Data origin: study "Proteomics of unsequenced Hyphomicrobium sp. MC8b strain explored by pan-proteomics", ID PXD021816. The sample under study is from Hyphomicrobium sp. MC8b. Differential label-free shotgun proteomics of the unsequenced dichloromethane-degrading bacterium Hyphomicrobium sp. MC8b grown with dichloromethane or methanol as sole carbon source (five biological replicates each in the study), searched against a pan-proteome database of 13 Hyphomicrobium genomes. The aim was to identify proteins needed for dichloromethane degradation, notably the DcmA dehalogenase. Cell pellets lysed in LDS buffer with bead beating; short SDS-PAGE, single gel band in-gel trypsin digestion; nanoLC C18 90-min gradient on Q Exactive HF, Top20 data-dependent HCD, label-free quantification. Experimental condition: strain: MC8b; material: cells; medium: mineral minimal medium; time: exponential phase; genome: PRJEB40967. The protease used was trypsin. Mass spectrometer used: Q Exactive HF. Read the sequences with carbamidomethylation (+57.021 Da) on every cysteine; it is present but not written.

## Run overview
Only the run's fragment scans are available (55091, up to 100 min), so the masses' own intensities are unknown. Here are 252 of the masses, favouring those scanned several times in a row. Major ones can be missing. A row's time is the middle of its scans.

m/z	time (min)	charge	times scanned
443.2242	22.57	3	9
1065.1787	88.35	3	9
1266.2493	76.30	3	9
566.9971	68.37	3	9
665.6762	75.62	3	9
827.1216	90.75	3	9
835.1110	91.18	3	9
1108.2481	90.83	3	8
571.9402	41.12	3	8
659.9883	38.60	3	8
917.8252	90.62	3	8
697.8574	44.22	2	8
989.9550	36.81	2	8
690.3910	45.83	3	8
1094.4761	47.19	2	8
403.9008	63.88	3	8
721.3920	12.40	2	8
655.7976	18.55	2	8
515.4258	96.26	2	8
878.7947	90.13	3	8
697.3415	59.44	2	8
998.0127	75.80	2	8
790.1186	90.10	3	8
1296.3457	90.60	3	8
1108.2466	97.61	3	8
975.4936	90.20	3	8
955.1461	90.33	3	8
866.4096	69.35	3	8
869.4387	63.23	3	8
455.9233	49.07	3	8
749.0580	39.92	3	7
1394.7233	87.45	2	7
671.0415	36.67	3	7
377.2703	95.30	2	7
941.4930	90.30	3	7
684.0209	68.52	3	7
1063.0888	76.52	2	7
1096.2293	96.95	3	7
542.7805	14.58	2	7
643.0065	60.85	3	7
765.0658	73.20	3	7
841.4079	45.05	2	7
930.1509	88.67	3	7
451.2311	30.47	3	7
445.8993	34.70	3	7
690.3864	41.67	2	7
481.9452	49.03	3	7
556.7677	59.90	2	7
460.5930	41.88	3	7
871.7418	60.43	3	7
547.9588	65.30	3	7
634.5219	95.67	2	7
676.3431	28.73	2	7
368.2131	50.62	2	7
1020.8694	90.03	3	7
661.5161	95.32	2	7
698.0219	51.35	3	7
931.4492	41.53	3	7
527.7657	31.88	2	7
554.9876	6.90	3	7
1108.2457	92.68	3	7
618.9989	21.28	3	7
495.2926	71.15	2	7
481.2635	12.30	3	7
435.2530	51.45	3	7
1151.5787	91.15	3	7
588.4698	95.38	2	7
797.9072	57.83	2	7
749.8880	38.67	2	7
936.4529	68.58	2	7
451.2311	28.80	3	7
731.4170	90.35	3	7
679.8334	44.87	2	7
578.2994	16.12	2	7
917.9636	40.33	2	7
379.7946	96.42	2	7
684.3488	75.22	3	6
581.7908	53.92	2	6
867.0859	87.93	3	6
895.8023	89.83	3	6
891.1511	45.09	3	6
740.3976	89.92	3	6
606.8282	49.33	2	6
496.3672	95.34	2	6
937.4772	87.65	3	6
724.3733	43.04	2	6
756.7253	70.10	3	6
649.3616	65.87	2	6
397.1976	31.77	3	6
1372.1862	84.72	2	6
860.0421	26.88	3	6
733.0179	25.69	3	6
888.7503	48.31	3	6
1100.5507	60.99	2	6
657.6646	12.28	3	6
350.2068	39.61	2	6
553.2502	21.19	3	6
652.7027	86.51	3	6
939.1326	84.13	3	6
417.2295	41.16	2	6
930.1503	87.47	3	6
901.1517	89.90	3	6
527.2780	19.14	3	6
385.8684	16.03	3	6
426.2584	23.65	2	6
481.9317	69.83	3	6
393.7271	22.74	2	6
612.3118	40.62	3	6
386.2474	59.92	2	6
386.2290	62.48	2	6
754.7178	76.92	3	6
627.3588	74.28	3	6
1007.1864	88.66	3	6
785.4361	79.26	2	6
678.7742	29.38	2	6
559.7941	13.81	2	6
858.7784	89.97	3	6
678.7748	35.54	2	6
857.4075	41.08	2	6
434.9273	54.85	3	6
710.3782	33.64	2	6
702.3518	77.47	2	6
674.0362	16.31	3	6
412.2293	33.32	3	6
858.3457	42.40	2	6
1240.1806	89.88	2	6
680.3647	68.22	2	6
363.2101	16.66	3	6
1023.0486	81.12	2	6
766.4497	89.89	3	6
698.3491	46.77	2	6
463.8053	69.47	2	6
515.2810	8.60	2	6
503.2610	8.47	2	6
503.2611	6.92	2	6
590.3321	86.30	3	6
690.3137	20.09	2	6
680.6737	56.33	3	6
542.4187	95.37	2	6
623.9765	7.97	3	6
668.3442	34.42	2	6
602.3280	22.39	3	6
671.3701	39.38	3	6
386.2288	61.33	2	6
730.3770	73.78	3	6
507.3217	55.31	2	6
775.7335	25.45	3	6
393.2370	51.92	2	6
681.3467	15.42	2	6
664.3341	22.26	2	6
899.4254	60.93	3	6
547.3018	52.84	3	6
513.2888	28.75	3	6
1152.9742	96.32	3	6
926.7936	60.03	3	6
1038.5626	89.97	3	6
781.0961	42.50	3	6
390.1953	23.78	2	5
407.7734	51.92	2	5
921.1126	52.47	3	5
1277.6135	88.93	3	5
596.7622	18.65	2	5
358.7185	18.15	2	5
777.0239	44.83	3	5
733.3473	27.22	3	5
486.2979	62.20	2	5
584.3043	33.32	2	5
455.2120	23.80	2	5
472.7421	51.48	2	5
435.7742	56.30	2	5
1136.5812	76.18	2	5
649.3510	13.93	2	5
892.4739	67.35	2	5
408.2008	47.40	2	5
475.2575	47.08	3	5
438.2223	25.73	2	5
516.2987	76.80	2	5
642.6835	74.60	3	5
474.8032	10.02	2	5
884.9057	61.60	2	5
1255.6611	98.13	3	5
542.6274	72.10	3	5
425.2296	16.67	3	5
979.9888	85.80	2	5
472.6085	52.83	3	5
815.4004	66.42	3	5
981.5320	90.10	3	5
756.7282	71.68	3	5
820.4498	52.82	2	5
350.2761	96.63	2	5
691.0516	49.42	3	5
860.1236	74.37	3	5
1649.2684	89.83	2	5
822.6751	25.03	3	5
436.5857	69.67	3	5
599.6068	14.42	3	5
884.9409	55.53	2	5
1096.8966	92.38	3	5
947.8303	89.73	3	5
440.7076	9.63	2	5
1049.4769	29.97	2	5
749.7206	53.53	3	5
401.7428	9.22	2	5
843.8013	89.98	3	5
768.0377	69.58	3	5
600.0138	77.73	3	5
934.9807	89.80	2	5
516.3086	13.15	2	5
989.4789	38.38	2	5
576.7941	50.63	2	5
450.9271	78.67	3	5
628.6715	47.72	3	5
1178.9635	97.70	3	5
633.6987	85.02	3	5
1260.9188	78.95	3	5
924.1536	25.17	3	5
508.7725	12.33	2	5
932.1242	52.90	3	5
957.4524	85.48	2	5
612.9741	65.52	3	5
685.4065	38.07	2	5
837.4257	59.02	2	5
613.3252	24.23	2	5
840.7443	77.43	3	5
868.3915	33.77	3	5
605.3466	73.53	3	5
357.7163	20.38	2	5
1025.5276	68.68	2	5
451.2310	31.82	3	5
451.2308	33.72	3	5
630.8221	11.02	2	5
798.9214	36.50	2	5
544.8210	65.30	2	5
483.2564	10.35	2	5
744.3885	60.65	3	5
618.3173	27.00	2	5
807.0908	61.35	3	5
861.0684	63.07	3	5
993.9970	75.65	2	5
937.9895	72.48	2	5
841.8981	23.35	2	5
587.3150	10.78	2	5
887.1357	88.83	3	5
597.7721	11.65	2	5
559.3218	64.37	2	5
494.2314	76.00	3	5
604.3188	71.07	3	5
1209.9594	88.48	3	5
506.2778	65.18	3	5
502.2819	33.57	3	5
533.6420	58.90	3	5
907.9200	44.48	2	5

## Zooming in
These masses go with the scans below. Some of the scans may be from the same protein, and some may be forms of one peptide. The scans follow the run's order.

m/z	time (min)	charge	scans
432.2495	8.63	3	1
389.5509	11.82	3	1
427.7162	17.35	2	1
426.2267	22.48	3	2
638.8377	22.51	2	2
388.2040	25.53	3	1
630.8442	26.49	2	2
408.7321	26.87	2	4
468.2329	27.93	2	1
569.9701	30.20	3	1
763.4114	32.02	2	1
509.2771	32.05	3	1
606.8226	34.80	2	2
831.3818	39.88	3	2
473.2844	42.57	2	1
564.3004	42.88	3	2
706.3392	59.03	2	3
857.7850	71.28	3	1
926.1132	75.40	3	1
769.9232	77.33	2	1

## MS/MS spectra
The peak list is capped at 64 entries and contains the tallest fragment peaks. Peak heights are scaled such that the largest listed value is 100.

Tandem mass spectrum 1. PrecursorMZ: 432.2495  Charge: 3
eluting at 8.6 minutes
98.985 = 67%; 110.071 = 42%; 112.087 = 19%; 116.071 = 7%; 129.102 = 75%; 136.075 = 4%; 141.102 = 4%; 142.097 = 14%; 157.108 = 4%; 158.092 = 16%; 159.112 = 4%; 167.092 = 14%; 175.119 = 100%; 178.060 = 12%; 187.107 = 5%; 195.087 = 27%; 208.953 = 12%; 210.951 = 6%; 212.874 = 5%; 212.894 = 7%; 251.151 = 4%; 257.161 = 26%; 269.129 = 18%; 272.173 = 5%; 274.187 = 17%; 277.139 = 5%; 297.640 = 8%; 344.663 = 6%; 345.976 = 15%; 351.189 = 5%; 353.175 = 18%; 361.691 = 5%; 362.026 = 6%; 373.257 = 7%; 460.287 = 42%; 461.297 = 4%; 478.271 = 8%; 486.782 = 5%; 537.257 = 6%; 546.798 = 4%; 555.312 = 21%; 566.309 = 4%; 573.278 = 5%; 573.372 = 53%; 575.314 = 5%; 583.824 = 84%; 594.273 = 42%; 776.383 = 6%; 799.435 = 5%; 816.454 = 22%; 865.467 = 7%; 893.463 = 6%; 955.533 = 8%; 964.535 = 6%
Ranking: {"KGHRQDLSVVR": 0.99}
From: Large ribosomal subunit protein bL21 (rplU, A0A1I7MTP4, Hyphomicrobium facile)
Peak assignments: 175.119 (y1); 274.187 (y2); 373.257 (y3); 460.287 (y4); 573.372 (y5); 816.454 (y7); 486.782 (y8++); 555.312 (y9++); 583.824 (y10++); 361.691 (b6++); 157.108 (y1-H2O); 158.092 (y1-NH3); 257.161 (y2-NH3); 799.435 (y7-NH3); 955.533 (y8-NH3); 478.271 (y8-NH3++); 546.798 (y9-NH3++); 575.314 (y10-NH3++); 353.175 (b6-NH3++); 159.112 (int(SV-CO)); 167.092 (int(GH-CO)); 187.107 (int(SV)); 195.087 (int(GH)); 351.189 (int(GHR)); 537.257 (int(HRQD)); 110.071 (Imm-H); 112.087 (Imm-R-NH3)

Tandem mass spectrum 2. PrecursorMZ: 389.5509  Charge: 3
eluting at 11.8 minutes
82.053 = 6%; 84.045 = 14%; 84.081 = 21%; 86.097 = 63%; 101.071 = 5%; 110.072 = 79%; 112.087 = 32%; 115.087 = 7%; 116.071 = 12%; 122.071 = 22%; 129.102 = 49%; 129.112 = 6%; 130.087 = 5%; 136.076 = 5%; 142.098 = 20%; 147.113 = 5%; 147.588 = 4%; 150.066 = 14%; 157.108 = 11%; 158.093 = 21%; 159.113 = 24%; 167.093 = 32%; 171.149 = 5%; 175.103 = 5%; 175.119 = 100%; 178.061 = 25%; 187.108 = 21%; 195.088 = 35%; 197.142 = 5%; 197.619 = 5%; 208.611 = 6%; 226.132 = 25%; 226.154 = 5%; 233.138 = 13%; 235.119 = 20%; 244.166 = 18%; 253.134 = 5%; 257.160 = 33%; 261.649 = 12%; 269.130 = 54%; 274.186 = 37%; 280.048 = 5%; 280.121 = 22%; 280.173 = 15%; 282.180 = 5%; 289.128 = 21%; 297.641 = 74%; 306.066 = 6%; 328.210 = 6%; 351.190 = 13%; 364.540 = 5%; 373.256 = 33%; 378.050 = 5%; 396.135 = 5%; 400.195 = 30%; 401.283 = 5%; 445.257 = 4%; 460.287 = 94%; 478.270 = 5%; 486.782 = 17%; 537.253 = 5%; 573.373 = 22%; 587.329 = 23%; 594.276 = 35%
Relative to scan 1, the neutral mass is about 128.10 Da lighter. Recurring here: scan 1's y1, y2, y3, y4, y5 and y8++. Shifted by that mass, divided by the ion's charge: that scan's b6++ to 297.641 (b5++ here).
Ranking: {"GHRQDLSVVR": 0.99}
From: Large ribosomal subunit protein bL21 (rplU, A0A1I7MTP4, Hyphomicrobium facile)
Peak assignments: 175.119 (y1); 274.186 (y2); 373.256 (y3); 460.287 (y4); 573.373 (y5); 486.782 (y8++); 195.088 (b2); 351.190 (b3); 594.276 (b5); 297.641 (b5++); 157.108 (y1-H2O); 158.093 (y1-NH3); 257.160 (y2-NH3); 478.270 (y8-NH3++); 289.128 (b5-NH3++); 167.093 (a2); 159.113 (int(SV-CO)); 187.108 (int(SV)); 400.195 (int(RQD)); 537.253 (int(HRQD)); 84.045 (Imm-Q-NH3); 86.097 (Imm-L/I); 101.071 (Imm-Q); 110.072 (Imm-H); 112.087 (Imm-R-NH3); 129.112 (Imm-R)

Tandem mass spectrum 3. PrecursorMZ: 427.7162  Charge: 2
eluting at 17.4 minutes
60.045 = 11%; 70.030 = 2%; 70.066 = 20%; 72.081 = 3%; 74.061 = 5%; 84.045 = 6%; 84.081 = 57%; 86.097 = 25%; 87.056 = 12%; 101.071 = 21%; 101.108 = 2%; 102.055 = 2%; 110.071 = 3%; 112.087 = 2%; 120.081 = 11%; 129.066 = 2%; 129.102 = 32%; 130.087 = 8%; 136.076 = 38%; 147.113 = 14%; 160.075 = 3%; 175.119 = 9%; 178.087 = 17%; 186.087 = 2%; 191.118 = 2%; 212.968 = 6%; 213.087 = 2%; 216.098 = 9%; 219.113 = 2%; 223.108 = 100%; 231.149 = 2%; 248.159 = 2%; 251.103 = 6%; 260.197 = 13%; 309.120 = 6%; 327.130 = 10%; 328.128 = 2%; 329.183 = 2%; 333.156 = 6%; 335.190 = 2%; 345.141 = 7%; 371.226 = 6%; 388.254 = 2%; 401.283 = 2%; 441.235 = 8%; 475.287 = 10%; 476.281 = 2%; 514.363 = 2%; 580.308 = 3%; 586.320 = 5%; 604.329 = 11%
Ranking: {"SYESQLK": 0.99}
From: Polyphosphate kinase (ppk, A0A1I7NQ91, Hyphomicrobium facile)
Peak assignments: 147.113 (y1); 260.197 (y2); 388.254 (y3); 475.287 (y4); 604.329 (y5); 251.103 (b2); 129.102 (y1-H2O); 130.087 (y1-NH3); 371.226 (y3-NH3); 586.320 (y5-H2O); 60.045 (a1); 223.108 (a2); 216.098 (int(SQ)); 327.130 (int(ESQ-H2O)); 329.183 (int(SQL)); 345.141 (int(ESQ)); 84.045 (Imm-E-H2O); 84.081 (Imm-K-NH3); 86.097 (Imm-L/I); 101.071 (Imm-Q); 101.108 (Imm-K); 102.055 (Imm-E); 136.076 (Imm-Y)

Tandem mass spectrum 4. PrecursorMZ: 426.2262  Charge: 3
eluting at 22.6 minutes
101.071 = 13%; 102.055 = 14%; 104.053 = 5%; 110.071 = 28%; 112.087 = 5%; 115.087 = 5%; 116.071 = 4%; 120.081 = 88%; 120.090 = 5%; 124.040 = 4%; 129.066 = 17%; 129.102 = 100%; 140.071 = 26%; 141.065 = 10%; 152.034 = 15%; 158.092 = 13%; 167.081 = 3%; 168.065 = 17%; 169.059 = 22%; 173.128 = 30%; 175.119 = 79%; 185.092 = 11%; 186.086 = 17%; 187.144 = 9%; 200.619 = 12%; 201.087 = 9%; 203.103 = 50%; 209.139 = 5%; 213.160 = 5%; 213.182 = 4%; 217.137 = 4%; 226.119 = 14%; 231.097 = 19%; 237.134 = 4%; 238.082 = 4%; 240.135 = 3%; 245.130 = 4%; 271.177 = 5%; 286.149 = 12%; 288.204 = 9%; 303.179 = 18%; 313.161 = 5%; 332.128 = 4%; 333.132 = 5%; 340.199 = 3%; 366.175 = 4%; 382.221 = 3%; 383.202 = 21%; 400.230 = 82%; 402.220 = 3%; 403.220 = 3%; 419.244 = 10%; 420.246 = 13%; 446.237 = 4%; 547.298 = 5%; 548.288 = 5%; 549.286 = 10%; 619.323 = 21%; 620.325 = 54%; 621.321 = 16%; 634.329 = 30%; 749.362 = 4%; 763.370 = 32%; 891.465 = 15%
Ranking: {"GQSLKESFPQR": 0.99}
From: Polyphosphate kinase (ppk, A0A1I7NQ91, Hyphomicrobium facile)
Peak assignments: 175.119 (y1); 303.179 (y2); 400.230 (y3); 200.619 (y3++); 547.298 (y4); 634.329 (y5); 763.370 (y6); 891.465 (y7); 446.237 (y7++); 186.086 (b2); 286.149 (y2-NH3); 382.221 (y3-H2O); 383.202 (y3-NH3); 169.059 (b2-NH3); 158.092 (a2); 226.119 (int(PQ)); 245.130 (int(FP)); 101.071 (Imm-Q); 102.055 (Imm-E); 112.087 (Imm-R-NH3); 120.081 (Imm-F)

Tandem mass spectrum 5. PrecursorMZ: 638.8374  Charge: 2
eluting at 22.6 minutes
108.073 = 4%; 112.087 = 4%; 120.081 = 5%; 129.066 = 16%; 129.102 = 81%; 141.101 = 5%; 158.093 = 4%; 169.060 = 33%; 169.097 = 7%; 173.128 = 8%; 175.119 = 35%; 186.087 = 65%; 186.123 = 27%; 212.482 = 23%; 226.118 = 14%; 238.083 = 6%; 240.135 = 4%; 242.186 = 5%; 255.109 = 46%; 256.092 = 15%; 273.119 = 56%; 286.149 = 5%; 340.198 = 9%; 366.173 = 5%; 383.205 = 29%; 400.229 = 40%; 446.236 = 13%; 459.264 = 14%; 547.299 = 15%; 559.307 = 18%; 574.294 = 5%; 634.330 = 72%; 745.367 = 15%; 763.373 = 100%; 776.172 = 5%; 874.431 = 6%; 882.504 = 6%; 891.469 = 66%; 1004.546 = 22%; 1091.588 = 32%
The same neutral mass as scan 4, in a different charge state and at about the same time. Shared peaks include scan 4's b2, y1, y3, y4, y5, y6, y7 and y7++.
Ranking: {"GQSLKESFPQR": 0.99}
From: Polyphosphate kinase (ppk, A0A1I7NQ91, Hyphomicrobium facile)
Peak assignments: 175.119 (y1); 400.229 (y3); 547.299 (y4); 634.330 (y5); 763.373 (y6); 891.469 (y7); 446.236 (y7++); 1004.546 (y8); 1091.588 (y9); 186.087 (b2); 273.119 (b3); 286.149 (y2-NH3); 383.205 (y3-NH3); 745.367 (y6-H2O); 169.060 (b2-NH3); 255.109 (b3-H2O); 256.092 (b3-NH3); 158.093 (a2); 226.118 (int(PQ)); 242.186 (int(LK)); 112.087 (Imm-R-NH3); 120.081 (Imm-F)

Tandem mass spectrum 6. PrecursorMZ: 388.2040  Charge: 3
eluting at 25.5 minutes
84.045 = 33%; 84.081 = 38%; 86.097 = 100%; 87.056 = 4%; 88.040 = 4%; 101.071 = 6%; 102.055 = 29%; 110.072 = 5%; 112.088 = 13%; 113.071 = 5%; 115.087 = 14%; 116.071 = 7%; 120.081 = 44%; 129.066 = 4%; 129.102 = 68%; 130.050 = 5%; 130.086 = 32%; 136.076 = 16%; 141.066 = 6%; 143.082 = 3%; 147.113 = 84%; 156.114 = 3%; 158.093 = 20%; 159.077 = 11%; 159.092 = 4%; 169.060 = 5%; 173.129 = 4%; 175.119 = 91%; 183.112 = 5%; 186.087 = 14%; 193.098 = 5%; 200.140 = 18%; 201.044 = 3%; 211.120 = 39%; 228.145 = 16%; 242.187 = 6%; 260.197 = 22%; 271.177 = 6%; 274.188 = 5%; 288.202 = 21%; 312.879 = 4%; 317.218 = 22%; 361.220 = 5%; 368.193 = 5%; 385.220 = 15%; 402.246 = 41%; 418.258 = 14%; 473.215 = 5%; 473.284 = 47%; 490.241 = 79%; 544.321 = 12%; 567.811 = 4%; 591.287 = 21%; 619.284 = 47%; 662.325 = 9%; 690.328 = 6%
Ranking: {"ARFDEAANIR": 0.99}
From: Polyphosphate kinase (ppk, A0A1I7NQ91, Hyphomicrobium facile)
Peak assignments: 175.119 (y1); 288.202 (y2); 402.246 (y3); 473.284 (y4); 544.321 (y5); 228.145 (b2); 490.241 (b4); 619.284 (b5); 690.328 (b6); 158.093 (y1-NH3); 271.177 (y2-NH3); 385.220 (y3-NH3); 211.120 (b2-NH3); 473.215 (b4-NH3); 591.287 (a5); 662.325 (a6); 115.087 (int(AA-CO)); 143.082 (int(AA)); 186.087 (int(AN)); 84.045 (Imm-E-H2O); 86.097 (Imm-L/I); 87.056 (Imm-N); 88.040 (Imm-D); 102.055 (Imm-E); 112.088 (Imm-R-NH3); 120.081 (Imm-F)

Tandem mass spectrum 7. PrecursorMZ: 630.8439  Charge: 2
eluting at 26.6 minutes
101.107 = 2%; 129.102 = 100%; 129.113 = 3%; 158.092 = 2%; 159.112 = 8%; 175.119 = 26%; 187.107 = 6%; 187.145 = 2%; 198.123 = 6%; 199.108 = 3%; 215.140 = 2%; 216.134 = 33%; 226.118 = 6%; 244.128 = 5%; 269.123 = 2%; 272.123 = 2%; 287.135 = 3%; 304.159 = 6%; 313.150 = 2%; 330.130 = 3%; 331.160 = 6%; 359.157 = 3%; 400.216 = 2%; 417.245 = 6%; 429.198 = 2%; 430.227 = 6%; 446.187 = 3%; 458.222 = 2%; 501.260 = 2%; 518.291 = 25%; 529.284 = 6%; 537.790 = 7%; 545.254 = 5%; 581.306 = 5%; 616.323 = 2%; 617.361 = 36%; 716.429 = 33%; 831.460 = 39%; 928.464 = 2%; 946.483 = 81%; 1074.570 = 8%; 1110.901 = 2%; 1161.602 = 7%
Ranking: {"VSKDDVVTIER": 0.99}
From: Large ribosomal subunit protein bL21 (rplU, A0A1I7MTP4, Hyphomicrobium facile)
Peak assignments: 175.119 (y1); 304.159 (y2); 417.245 (y3); 518.291 (y4); 617.361 (y5); 716.429 (y6); 831.460 (y7); 946.483 (y8); 1074.570 (y9); 537.790 (y9++); 1161.602 (y10); 581.306 (y10++); 187.107 (b2); 430.227 (b4); 545.254 (b5); 158.092 (y1-NH3); 287.135 (y2-NH3); 400.216 (y3-NH3); 501.260 (y4-NH3); 928.464 (y8-H2O); 529.284 (y9-NH3++); 159.112 (a2); 187.145 (int(TI-CO)); 198.123 (int(SK-H2O)); 215.140 (int(TI)); 216.134 (int(SK)); 244.128 (int(KD)); 313.150 (int(SKD-H2O)); 330.130 (int(DDV)); 331.160 (int(SKD)); 359.157 (int(KDD)); 429.198 (int(DDVV)); 446.187 (int(SKDD)); 458.222 (int(KDDV)); 101.107 (Imm-K); 129.113 (Imm-R)

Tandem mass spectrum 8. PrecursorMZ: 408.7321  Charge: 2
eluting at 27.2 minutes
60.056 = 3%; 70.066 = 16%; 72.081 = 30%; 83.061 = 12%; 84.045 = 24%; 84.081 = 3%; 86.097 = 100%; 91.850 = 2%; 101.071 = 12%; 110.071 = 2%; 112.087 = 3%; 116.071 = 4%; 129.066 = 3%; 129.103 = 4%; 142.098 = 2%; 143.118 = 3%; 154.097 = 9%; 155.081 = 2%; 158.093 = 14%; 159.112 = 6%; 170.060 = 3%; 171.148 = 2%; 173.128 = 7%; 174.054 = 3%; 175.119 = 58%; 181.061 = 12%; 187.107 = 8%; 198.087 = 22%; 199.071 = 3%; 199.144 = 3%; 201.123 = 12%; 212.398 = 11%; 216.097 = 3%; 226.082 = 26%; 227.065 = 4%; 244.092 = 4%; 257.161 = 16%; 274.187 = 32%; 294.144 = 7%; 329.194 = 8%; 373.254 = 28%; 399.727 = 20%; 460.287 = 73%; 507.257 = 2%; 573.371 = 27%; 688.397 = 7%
Compared with scan 2, the neutral mass is about 350.18 Da lighter. Shared peaks include that scan's y1, y2, y3, y4 and y5. Moved by the same mass: scan 2's b5 to 244.092 (b2 here).
Ranking: {"QDLSVVR": 0.99}
From: Large ribosomal subunit protein bL21 (rplU, A0A1I7MTP4, Hyphomicrobium facile)
Peak assignments: 175.119 (y1); 274.187 (y2); 373.254 (y3); 460.287 (y4); 573.371 (y5); 688.397 (y6); 244.092 (b2); 158.093 (y1-NH3); 257.161 (y2-NH3); 226.082 (b2-H2O); 227.065 (b2-NH3); 101.071 (a1); 216.097 (a2); 399.727 (prec-H2O++); 159.112 (int(SV-CO)); 171.148 (int(VV-CO)); 173.128 (int(LS-CO)); 187.107 (int(SV)); 199.144 (int(VV)); 201.123 (int(LS)); 72.081 (Imm-V); 84.045 (Imm-Q-NH3); 86.097 (Imm-L/I); 112.087 (Imm-R-NH3)

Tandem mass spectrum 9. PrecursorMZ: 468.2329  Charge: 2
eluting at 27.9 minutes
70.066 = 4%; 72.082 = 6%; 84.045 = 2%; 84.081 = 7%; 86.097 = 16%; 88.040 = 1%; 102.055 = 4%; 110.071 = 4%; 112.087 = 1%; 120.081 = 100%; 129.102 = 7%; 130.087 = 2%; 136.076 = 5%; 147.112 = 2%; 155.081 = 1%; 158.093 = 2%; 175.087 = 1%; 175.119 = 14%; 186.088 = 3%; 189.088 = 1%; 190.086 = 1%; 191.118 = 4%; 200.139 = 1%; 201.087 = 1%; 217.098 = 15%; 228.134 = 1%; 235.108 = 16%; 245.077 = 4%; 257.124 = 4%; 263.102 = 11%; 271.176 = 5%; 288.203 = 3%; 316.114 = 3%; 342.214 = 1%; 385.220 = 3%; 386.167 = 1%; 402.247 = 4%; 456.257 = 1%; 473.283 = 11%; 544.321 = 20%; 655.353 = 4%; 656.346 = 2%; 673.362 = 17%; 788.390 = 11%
Against scan 6, the neutral mass is about 227.14 Da lighter. Shared peaks include scan 6's y1, y2, y3, y4 and y5. Moved by the same mass: that scan's b4 to 263.102 (b2 here).
Ranking: {"FDEAANIR": 0.99}
From: Polyphosphate kinase (ppk, A0A1I7NQ91, Hyphomicrobium facile)
Peak assignments: 175.119 (y1); 288.203 (y2); 402.247 (y3); 473.283 (y4); 544.321 (y5); 673.362 (y6); 788.390 (y7); 263.102 (b2); 158.093 (y1-NH3); 271.176 (y2-NH3); 385.220 (y3-NH3); 456.257 (y4-NH3); 655.353 (y6-H2O); 235.108 (a2); 186.088 (int(AN)); 200.139 (int(NI-CO)); 201.087 (int(EA)); 228.134 (int(NI)); 245.077 (int(DE)); 257.124 (int(AAN)); 316.114 (int(DEA)); 386.167 (int(EAAN)); 84.045 (Imm-E-H2O); 86.097 (Imm-L/I); 88.040 (Imm-D); 102.055 (Imm-E); 112.087 (Imm-R-NH3); 120.081 (Imm-F)

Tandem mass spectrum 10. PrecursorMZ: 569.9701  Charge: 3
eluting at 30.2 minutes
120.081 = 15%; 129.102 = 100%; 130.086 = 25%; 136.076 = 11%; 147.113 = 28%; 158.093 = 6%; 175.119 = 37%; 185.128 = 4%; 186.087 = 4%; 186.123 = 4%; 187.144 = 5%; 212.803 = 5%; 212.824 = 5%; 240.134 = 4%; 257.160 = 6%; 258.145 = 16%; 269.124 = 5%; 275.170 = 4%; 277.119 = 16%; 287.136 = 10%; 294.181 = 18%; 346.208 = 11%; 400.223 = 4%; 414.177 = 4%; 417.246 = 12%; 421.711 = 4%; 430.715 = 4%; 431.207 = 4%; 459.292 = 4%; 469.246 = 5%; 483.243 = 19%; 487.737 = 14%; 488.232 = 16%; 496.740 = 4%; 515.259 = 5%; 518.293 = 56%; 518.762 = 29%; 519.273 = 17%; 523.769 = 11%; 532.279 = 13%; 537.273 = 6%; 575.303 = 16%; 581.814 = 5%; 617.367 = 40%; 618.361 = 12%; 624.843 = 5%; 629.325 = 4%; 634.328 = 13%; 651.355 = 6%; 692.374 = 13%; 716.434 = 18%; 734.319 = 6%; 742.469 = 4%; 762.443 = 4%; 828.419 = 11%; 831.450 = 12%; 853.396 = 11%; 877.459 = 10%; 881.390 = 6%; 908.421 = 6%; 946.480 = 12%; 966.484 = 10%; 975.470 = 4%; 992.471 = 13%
Compared with scan 7, the neutral mass is about 447.22 Da heavier. The peaks in common include that scan's y1, y3, y4, y5, y6, y7 and y8. Moved by the same mass: that scan's b2 to 634.328 (b5 here), b4 to 877.459 (b7 here), b5 to 992.471 (b8 here).
Ranking: {"QYRVSKDDVVTIER": 0.99}
From: Large ribosomal subunit protein bL21 (rplU, A0A1I7MTP4, Hyphomicrobium facile)
Peak assignments: 175.119 (y1); 417.246 (y3); 518.293 (y4); 617.367 (y5); 716.434 (y6); 831.450 (y7); 946.480 (y8); 634.328 (b5); 877.459 (b7); 992.471 (b8); 496.740 (b8++); 158.093 (y1-NH3); 287.136 (y2-NH3); 400.223 (y3-NH3); 431.207 (b3-NH3); 430.715 (b7-NH3++); 975.470 (b8-NH3); 487.737 (b8-H2O++); 488.232 (b8-NH3++); 537.273 (b9-H2O++); 136.076 (Imm-Y)

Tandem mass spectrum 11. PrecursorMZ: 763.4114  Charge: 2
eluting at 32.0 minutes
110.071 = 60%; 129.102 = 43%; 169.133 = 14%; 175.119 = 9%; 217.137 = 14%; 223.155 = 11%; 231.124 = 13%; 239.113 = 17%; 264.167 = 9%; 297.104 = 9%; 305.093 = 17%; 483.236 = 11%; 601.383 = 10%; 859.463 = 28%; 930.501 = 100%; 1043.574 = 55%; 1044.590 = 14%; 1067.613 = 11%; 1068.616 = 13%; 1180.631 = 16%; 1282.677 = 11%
Ranking: {"IMTHIAEEIRNAK": 0.90}
From: Polyphosphate kinase (ppk, A0A1I7NQ91, Hyphomicrobium facile)
Peak assignments: 601.383 (y5); 859.463 (y7); 930.501 (y8); 1043.574 (y9); 1180.631 (y10); 483.236 (b4); 129.102 (y1-H2O); 217.137 (a2); 239.113 (int(TH)); 110.071 (Imm-H)

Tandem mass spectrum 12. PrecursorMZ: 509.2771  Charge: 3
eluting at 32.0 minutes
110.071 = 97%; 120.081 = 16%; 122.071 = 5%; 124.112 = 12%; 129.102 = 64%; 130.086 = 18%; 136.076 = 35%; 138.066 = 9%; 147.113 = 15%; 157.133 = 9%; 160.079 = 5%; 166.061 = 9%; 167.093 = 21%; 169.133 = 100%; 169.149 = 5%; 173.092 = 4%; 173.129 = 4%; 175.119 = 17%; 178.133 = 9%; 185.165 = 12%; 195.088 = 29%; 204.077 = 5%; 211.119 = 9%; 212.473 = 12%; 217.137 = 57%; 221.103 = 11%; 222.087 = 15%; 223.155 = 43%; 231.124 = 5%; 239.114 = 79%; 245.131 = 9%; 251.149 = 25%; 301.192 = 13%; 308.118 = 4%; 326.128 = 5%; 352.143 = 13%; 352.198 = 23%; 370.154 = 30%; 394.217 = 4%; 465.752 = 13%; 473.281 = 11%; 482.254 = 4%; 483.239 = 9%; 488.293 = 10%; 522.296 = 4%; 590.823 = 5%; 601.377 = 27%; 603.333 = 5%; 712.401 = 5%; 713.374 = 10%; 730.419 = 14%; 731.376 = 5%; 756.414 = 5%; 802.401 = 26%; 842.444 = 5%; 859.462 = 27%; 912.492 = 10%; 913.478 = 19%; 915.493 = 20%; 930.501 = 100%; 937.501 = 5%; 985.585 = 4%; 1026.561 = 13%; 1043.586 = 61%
The same neutral mass as scan 11, in a different charge state and at about the same time. Recurring here: that scan's b4, y5, y7, y8 and y9.
Ranking: {"IMTHIAEEIRNAK": 0.99}
From: Polyphosphate kinase (ppk, A0A1I7NQ91, Hyphomicrobium facile)
Peak assignments: 147.113 (y1); 488.293 (y4); 601.377 (y5); 301.192 (y5++); 730.419 (y6); 859.462 (y7); 930.501 (y8); 465.752 (y8++); 1043.586 (y9); 522.296 (y9++); 590.823 (y10++); 394.217 (y10+++); 245.131 (b2); 483.239 (b4); 129.102 (y1-H2O); 130.086 (y1-NH3); 712.401 (y6-H2O); 842.444 (y7-NH3); 912.492 (y8-H2O); 913.478 (y8-NH3); 1026.561 (y9-NH3); 217.137 (a2); 211.119 (int(TH-CO)); 221.103 (int(TH-H2O)); 223.155 (int(HI-CO)); 239.114 (int(TH)); 251.149 (int(HI)); 352.143 (int(MTH-H2O)); 352.198 (int(THI)); 370.154 (int(MTH)); 110.071 (Imm-H)

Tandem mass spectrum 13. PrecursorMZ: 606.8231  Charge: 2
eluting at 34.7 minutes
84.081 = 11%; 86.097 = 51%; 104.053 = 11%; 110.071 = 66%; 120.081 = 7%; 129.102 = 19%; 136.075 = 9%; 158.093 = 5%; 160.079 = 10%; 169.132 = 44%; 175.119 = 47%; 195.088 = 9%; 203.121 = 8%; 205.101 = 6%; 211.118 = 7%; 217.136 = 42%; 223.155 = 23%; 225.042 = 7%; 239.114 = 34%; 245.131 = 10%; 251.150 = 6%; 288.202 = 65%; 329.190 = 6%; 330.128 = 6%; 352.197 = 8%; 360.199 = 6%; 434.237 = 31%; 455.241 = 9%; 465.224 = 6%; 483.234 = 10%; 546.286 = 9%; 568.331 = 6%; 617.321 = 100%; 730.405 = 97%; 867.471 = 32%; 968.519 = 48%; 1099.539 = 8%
Compared with scan 11, this peptide measures about 313.18 Da lighter. Recurring here: that scan's b4. Shifted by that mass: that scan's y5 to 288.202 (y2 here), y7 to 546.286 (y4 here), y8 to 617.321 (y5 here), y9 to 730.405 (y6 here), y10 to 867.471 (y7 here).
Ranking: {"IMTHIAEEIR": 0.99}
From: Polyphosphate kinase (ppk, A0A1I7NQ91, Hyphomicrobium facile)
Peak assignments: 175.119 (y1); 288.202 (y2); 546.286 (y4); 617.321 (y5); 730.405 (y6); 867.471 (y7); 434.237 (y7++); 968.519 (y8); 1099.539 (y9); 245.131 (b2); 483.234 (b4); 158.093 (y1-NH3); 465.224 (b4-H2O); 217.136 (a2); 455.241 (a4); 211.118 (int(TH-CO)); 223.155 (int(HI-CO)); 239.114 (int(TH)); 251.150 (int(HI)); 330.128 (int(AEE)); 352.197 (int(THI)); 86.097 (Imm-L/I); 104.053 (Imm-M); 110.071 (Imm-H)

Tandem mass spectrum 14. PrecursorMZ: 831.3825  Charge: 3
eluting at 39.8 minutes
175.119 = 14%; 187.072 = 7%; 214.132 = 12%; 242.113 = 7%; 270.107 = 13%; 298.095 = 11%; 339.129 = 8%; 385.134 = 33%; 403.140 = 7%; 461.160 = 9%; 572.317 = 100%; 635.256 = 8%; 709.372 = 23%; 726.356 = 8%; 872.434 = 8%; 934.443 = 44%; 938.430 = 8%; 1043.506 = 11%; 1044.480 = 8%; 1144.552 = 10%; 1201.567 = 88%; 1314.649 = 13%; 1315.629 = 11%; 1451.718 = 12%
Ranking: {"EGSELTTYCHIGTGNYHPQTAR": 0.99}
From: a variant or close relative of Polyphosphate kinase (ppk, A0A1I7NQ91, Hyphomicrobium facile)
Peak assignments: 175.119 (y1); 572.317 (y5); 709.372 (y6); 872.434 (y7); 1043.506 (y9); 1144.552 (y10); 1201.567 (y11); 1314.649 (y12); 1451.718 (y13); 726.356 (y13++); 938.430 (y16++); 187.072 (b2); 403.140 (b4); 385.134 (b4-H2O); 298.095 (int(CH)); 461.160 (int(YCH))

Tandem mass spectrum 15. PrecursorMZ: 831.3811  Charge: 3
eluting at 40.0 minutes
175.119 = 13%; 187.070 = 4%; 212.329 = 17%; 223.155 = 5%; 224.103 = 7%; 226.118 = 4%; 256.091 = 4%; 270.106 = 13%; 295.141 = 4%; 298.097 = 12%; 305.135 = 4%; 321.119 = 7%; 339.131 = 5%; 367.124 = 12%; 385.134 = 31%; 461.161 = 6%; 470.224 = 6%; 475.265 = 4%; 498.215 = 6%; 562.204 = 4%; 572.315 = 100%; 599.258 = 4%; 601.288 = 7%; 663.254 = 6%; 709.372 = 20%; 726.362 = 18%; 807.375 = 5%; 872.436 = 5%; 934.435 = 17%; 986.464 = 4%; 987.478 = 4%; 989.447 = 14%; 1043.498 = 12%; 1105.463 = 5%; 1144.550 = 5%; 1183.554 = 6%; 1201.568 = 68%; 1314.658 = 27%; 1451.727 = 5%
The same precursor as scan 14 and at about the same time. Shared peaks include that scan's y6, y7, y9, y10, y11, y12, y13 and y13++.
Ranking: {"EGSELTTYCHIGTGNYHPQTAR": 0.99}
From: a variant or close relative of Polyphosphate kinase (ppk, A0A1I7NQ91, Hyphomicrobium facile)
Peak assignments: 175.119 (y1); 475.265 (y4); 572.315 (y5); 709.372 (y6); 872.436 (y7); 1043.498 (y9); 1144.550 (y10); 1201.568 (y11); 601.288 (y11++); 1314.658 (y12); 1451.727 (y13); 726.362 (y13++); 187.070 (b2); 1183.554 (y11-H2O); 256.091 (b3-H2O); 385.134 (b4-H2O); 498.215 (b5-H2O); 599.258 (b6-H2O); 226.118 (int(PQ)); 298.097 (int(CH)); 461.161 (int(YCH)); 562.204 (int(TYCH))

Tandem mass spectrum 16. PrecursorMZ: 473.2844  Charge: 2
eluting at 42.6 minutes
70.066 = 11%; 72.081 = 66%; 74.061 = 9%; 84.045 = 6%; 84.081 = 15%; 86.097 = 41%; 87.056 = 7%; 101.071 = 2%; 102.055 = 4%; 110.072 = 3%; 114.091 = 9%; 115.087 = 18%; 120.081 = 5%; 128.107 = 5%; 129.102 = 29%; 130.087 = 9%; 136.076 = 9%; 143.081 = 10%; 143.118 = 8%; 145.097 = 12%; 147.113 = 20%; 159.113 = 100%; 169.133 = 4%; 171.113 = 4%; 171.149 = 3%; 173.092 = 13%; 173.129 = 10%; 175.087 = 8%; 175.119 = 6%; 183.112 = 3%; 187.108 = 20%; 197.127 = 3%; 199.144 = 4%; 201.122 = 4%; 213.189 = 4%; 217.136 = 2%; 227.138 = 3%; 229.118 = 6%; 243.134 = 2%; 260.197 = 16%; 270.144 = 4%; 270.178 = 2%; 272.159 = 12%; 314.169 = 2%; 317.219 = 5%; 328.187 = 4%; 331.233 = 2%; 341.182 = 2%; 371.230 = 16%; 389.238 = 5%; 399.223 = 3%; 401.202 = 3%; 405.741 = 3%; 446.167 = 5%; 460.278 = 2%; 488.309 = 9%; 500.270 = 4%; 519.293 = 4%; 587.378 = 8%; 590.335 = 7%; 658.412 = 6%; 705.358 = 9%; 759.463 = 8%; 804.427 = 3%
Ranking: {"SVTAVVELK": 0.99}
From: Polyphosphate kinase (ppk, A0A1I7NQ91, Hyphomicrobium facile)
Peak assignments: 147.113 (y1); 260.197 (y2); 389.238 (y3); 488.309 (y4); 587.378 (y5); 658.412 (y6); 759.463 (y7); 187.108 (b2); 129.102 (y1-H2O); 130.087 (y1-NH3); 371.230 (y3-H2O); 270.144 (b3-H2O); 341.182 (b4-H2O); 159.113 (a2); 143.118 (int(AV-CO)); 145.097 (int(TA-CO)); 171.113 (int(AV)); 171.149 (int(VV-CO)); 173.092 (int(TA)); 173.129 (int(VT-CO)); 183.112 (int(VT-H2O)); 199.144 (int(VV)); 201.122 (int(VT)); 229.118 (int(VE)); 243.134 (int(EL)); 272.159 (int(VTA)); 328.187 (int(VVE)); 399.223 (int(AVVE)); 72.081 (Imm-V); 74.061 (Imm-T); 84.045 (Imm-E-H2O); 84.081 (Imm-K-NH3); 86.097 (Imm-L/I); 102.055 (Imm-E)

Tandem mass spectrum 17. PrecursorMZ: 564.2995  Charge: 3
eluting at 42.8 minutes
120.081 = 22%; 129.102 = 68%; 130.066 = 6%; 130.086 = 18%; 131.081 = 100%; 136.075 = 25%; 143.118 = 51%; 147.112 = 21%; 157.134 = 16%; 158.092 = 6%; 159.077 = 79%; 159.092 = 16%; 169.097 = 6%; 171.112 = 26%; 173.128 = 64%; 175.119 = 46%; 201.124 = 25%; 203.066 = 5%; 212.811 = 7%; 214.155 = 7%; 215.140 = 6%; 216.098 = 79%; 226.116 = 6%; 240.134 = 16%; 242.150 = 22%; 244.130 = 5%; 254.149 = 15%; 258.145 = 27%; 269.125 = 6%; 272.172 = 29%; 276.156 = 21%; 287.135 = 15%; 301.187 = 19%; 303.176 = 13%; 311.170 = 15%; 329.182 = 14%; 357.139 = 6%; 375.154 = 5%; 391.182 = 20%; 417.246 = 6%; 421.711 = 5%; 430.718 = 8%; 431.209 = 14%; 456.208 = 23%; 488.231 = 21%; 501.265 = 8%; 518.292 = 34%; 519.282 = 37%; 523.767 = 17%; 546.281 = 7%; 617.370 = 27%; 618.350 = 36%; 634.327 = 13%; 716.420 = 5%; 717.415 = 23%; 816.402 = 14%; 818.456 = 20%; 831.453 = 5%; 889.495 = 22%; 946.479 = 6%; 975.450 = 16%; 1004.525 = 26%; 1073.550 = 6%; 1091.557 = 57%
Relative to scan 10, this peptide measures about 17.01 Da lighter. The peaks in common include scan 10's y1, y3, y4, y5, y6, y7 and y8. Shifted by that mass, divided by the ion's charge: scan 10's b8 to 975.450, b8++ to 488.231.
Ranking: {"(-17.03)-QYRVSKDDVVTIER": 0.99}
From: Large ribosomal subunit protein bL21 (rplU, A0A1I7MTP4, Hyphomicrobium facile)
Peak assignments: 175.119 (y1); 417.246 (y3); 518.292 (y4); 617.370 (y5); 716.420 (y6); 831.453 (y7); 946.479 (y8); 431.209 (b3); 430.718 (b7++); 975.450 (b8); 488.231 (b8++); 158.092 (y1-NH3); 287.135 (y2-NH3); 501.265 (y4-NH3); 421.711 (b7-H2O++); 136.075 (Imm-Y)

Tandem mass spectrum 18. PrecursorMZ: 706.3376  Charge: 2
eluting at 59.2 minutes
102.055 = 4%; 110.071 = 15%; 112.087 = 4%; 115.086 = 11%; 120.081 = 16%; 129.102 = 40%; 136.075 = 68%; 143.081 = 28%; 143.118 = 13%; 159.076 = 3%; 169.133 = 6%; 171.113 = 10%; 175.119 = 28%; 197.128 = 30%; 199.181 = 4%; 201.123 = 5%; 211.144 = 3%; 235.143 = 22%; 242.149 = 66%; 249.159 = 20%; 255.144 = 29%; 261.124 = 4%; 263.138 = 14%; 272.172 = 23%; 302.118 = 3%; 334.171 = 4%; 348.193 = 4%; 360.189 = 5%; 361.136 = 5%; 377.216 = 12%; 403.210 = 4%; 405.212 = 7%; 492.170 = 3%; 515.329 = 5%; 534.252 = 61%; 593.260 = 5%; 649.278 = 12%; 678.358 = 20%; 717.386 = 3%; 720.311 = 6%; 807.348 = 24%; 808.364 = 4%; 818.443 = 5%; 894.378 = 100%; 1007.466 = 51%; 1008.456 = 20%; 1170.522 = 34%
Ranking: {"AAVYISSADMMPR": 0.99}
From: Polyphosphate kinase (ppk, A0A1I7NQ91, Hyphomicrobium facile)
Peak assignments: 175.119 (y1); 272.172 (y2); 403.210 (y3); 534.252 (y4); 649.278 (y5); 720.311 (y6); 807.348 (y7); 894.378 (y8); 1007.466 (y9); 1170.522 (y10); 143.081 (b2); 242.149 (b3); 405.212 (b4); 255.144 (y2-NH3); 115.086 (a2); 377.216 (a4); 143.118 (int(AV-CO)); 159.076 (int(SA)); 171.113 (int(AV)); 201.123 (int(IS)); 235.143 (int(VY-CO)); 263.138 (int(VY)); 361.136 (int(SSAD)); 112.087 (Imm-R-NH3); 136.075 (Imm-Y)

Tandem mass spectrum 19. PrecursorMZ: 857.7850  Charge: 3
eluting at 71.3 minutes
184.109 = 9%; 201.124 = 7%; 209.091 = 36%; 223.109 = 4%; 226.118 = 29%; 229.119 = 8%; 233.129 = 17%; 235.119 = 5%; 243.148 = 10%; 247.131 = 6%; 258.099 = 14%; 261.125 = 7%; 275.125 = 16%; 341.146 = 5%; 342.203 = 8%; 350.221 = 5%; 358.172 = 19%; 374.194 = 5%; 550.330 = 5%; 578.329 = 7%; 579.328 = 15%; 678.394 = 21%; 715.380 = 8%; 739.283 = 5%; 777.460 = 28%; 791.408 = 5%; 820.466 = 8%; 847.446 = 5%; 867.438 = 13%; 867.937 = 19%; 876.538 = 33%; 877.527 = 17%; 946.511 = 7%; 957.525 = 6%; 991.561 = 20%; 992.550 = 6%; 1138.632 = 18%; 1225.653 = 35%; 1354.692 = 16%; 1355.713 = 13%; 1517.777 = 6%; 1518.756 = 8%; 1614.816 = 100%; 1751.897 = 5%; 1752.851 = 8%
Ranking: no reliable match

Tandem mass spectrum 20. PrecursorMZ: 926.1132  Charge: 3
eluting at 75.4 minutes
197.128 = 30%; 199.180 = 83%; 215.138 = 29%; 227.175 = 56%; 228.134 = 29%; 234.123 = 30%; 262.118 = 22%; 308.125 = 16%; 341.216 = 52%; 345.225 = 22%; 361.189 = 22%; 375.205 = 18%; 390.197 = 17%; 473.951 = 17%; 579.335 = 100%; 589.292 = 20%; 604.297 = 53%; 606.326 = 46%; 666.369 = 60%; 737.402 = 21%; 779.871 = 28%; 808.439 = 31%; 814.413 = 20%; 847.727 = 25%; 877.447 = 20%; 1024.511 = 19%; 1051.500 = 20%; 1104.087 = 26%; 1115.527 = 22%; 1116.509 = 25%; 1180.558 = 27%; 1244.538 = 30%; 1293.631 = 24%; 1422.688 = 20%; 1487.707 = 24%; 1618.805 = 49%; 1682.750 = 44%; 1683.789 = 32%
Ranking: {"ILNFVTGYGEPVELECM(+15.99)AASPHGIR": 0.90}
From: Polyphosphate kinase (ppk, A0A1I7NQ91, Hyphomicrobium facile)
Peak assignments: 345.225 (y3); 579.335 (y5); 666.369 (y6); 737.402 (y7); 808.439 (y8); 1244.538 (y11); 227.175 (b2); 341.216 (b3); 1051.500 (y10-CH4SO); 1293.631 (y12-CH4SO); 1618.805 (y15-CH4SO); 199.180 (a2); 361.189 (int(NFV)); 375.205 (int(LNF))

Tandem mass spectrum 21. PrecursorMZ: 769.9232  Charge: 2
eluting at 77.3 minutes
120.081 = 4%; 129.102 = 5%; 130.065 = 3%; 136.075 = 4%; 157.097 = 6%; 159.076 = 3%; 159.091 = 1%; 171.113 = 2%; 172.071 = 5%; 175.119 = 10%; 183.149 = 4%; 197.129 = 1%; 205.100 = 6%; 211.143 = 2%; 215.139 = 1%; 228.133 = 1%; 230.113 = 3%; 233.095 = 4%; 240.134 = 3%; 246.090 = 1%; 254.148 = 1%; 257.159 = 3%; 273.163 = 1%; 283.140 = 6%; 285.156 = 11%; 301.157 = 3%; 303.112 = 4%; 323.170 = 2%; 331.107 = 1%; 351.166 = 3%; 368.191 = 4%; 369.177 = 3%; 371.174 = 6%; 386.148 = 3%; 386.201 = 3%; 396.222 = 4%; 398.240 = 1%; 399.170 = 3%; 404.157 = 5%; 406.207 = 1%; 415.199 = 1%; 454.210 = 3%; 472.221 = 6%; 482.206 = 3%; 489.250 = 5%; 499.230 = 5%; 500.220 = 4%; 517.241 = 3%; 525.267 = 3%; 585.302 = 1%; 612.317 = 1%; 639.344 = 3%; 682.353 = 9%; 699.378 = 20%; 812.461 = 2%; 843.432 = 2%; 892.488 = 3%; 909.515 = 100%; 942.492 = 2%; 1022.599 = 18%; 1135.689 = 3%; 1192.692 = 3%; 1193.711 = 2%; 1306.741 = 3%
Ranking: {"TMNGLIPIPGQLER": 0.99}
From: Polyphosphate kinase (ppk, A0A1I7NQ91, Hyphomicrobium facile)
Peak assignments: 175.119 (y1); 699.378 (y6); 812.461 (y7); 909.515 (y8); 1022.599 (y9); 1135.689 (y10); 1192.692 (y11); 1306.741 (y12); 233.095 (b2); 404.157 (b4); 517.241 (b5); 585.302 (y5-NH3); 682.353 (y6-NH3); 892.488 (y8-NH3); 386.148 (b4-H2O); 499.230 (b5-H2O); 500.220 (b5-NH3); 612.317 (b6-H2O); 205.100 (a2); 489.250 (a5); 171.113 (int(GL)); 172.071 (int(NG)); 183.149 (int(IP-CO)); 211.143 (int(IP)); 246.090 (int(MN)); 283.140 (int(PGQ)); 285.156 (int(NGL)); 303.112 (int(MNG)); 396.222 (int(IPGQ)); 398.240 (int(NGLI)); 525.267 (int(PGQLE))

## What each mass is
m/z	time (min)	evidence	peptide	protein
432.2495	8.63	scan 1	KGHRQDLSVVR	rplU
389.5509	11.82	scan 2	GHRQDLSVVR	rplU
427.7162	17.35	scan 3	SYESQLK	ppk
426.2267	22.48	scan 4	GQSLKESFPQR	ppk
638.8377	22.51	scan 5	GQSLKESFPQR	ppk
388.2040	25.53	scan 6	ARFDEAANIR	ppk
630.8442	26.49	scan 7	VSKDDVVTIER	rplU
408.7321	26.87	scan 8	QDLSVVR	rplU
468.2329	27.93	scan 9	FDEAANIR	ppk
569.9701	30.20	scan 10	QYRVSKDDVVTIER	rplU
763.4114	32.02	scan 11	IMTHIAEEIRNAK	ppk
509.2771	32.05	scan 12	IMTHIAEEIRNAK	ppk
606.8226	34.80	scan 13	IMTHIAEEIR	ppk
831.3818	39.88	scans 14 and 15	EGSELTTYCHIGTGNYHPQTAR	a variant or close relative of ppk
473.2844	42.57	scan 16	SVTAVVELK	ppk
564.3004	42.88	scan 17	(-17.03)-QYRVSKDDVVTIER	rplU
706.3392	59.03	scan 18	AAVYISSADMMPR	ppk
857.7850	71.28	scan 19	unknown	-
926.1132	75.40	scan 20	ILNFVTGYGEPVELECM(+15.99)AASPHGIR	ppk
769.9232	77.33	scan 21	TMNGLIPIPGQLER	ppk

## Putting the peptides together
- Scans 1, 2, 7, 8, 10 and 17: 5 peptides of Large ribosomal subunit protein bL21 (rplU, A0A1I7MTP4, Hyphomicrobium facile). These scans cover residues 11-24 and 87-97 of its 104 residues.
- Scans 3, 4, 5, 6, 9, 11, 12, 13, 14, 15, 16, 18, 20 and 21: 11 peptides of Polyphosphate kinase (ppk, A0A1I7NQ91, Hyphomicrobium facile) or of its close relatives.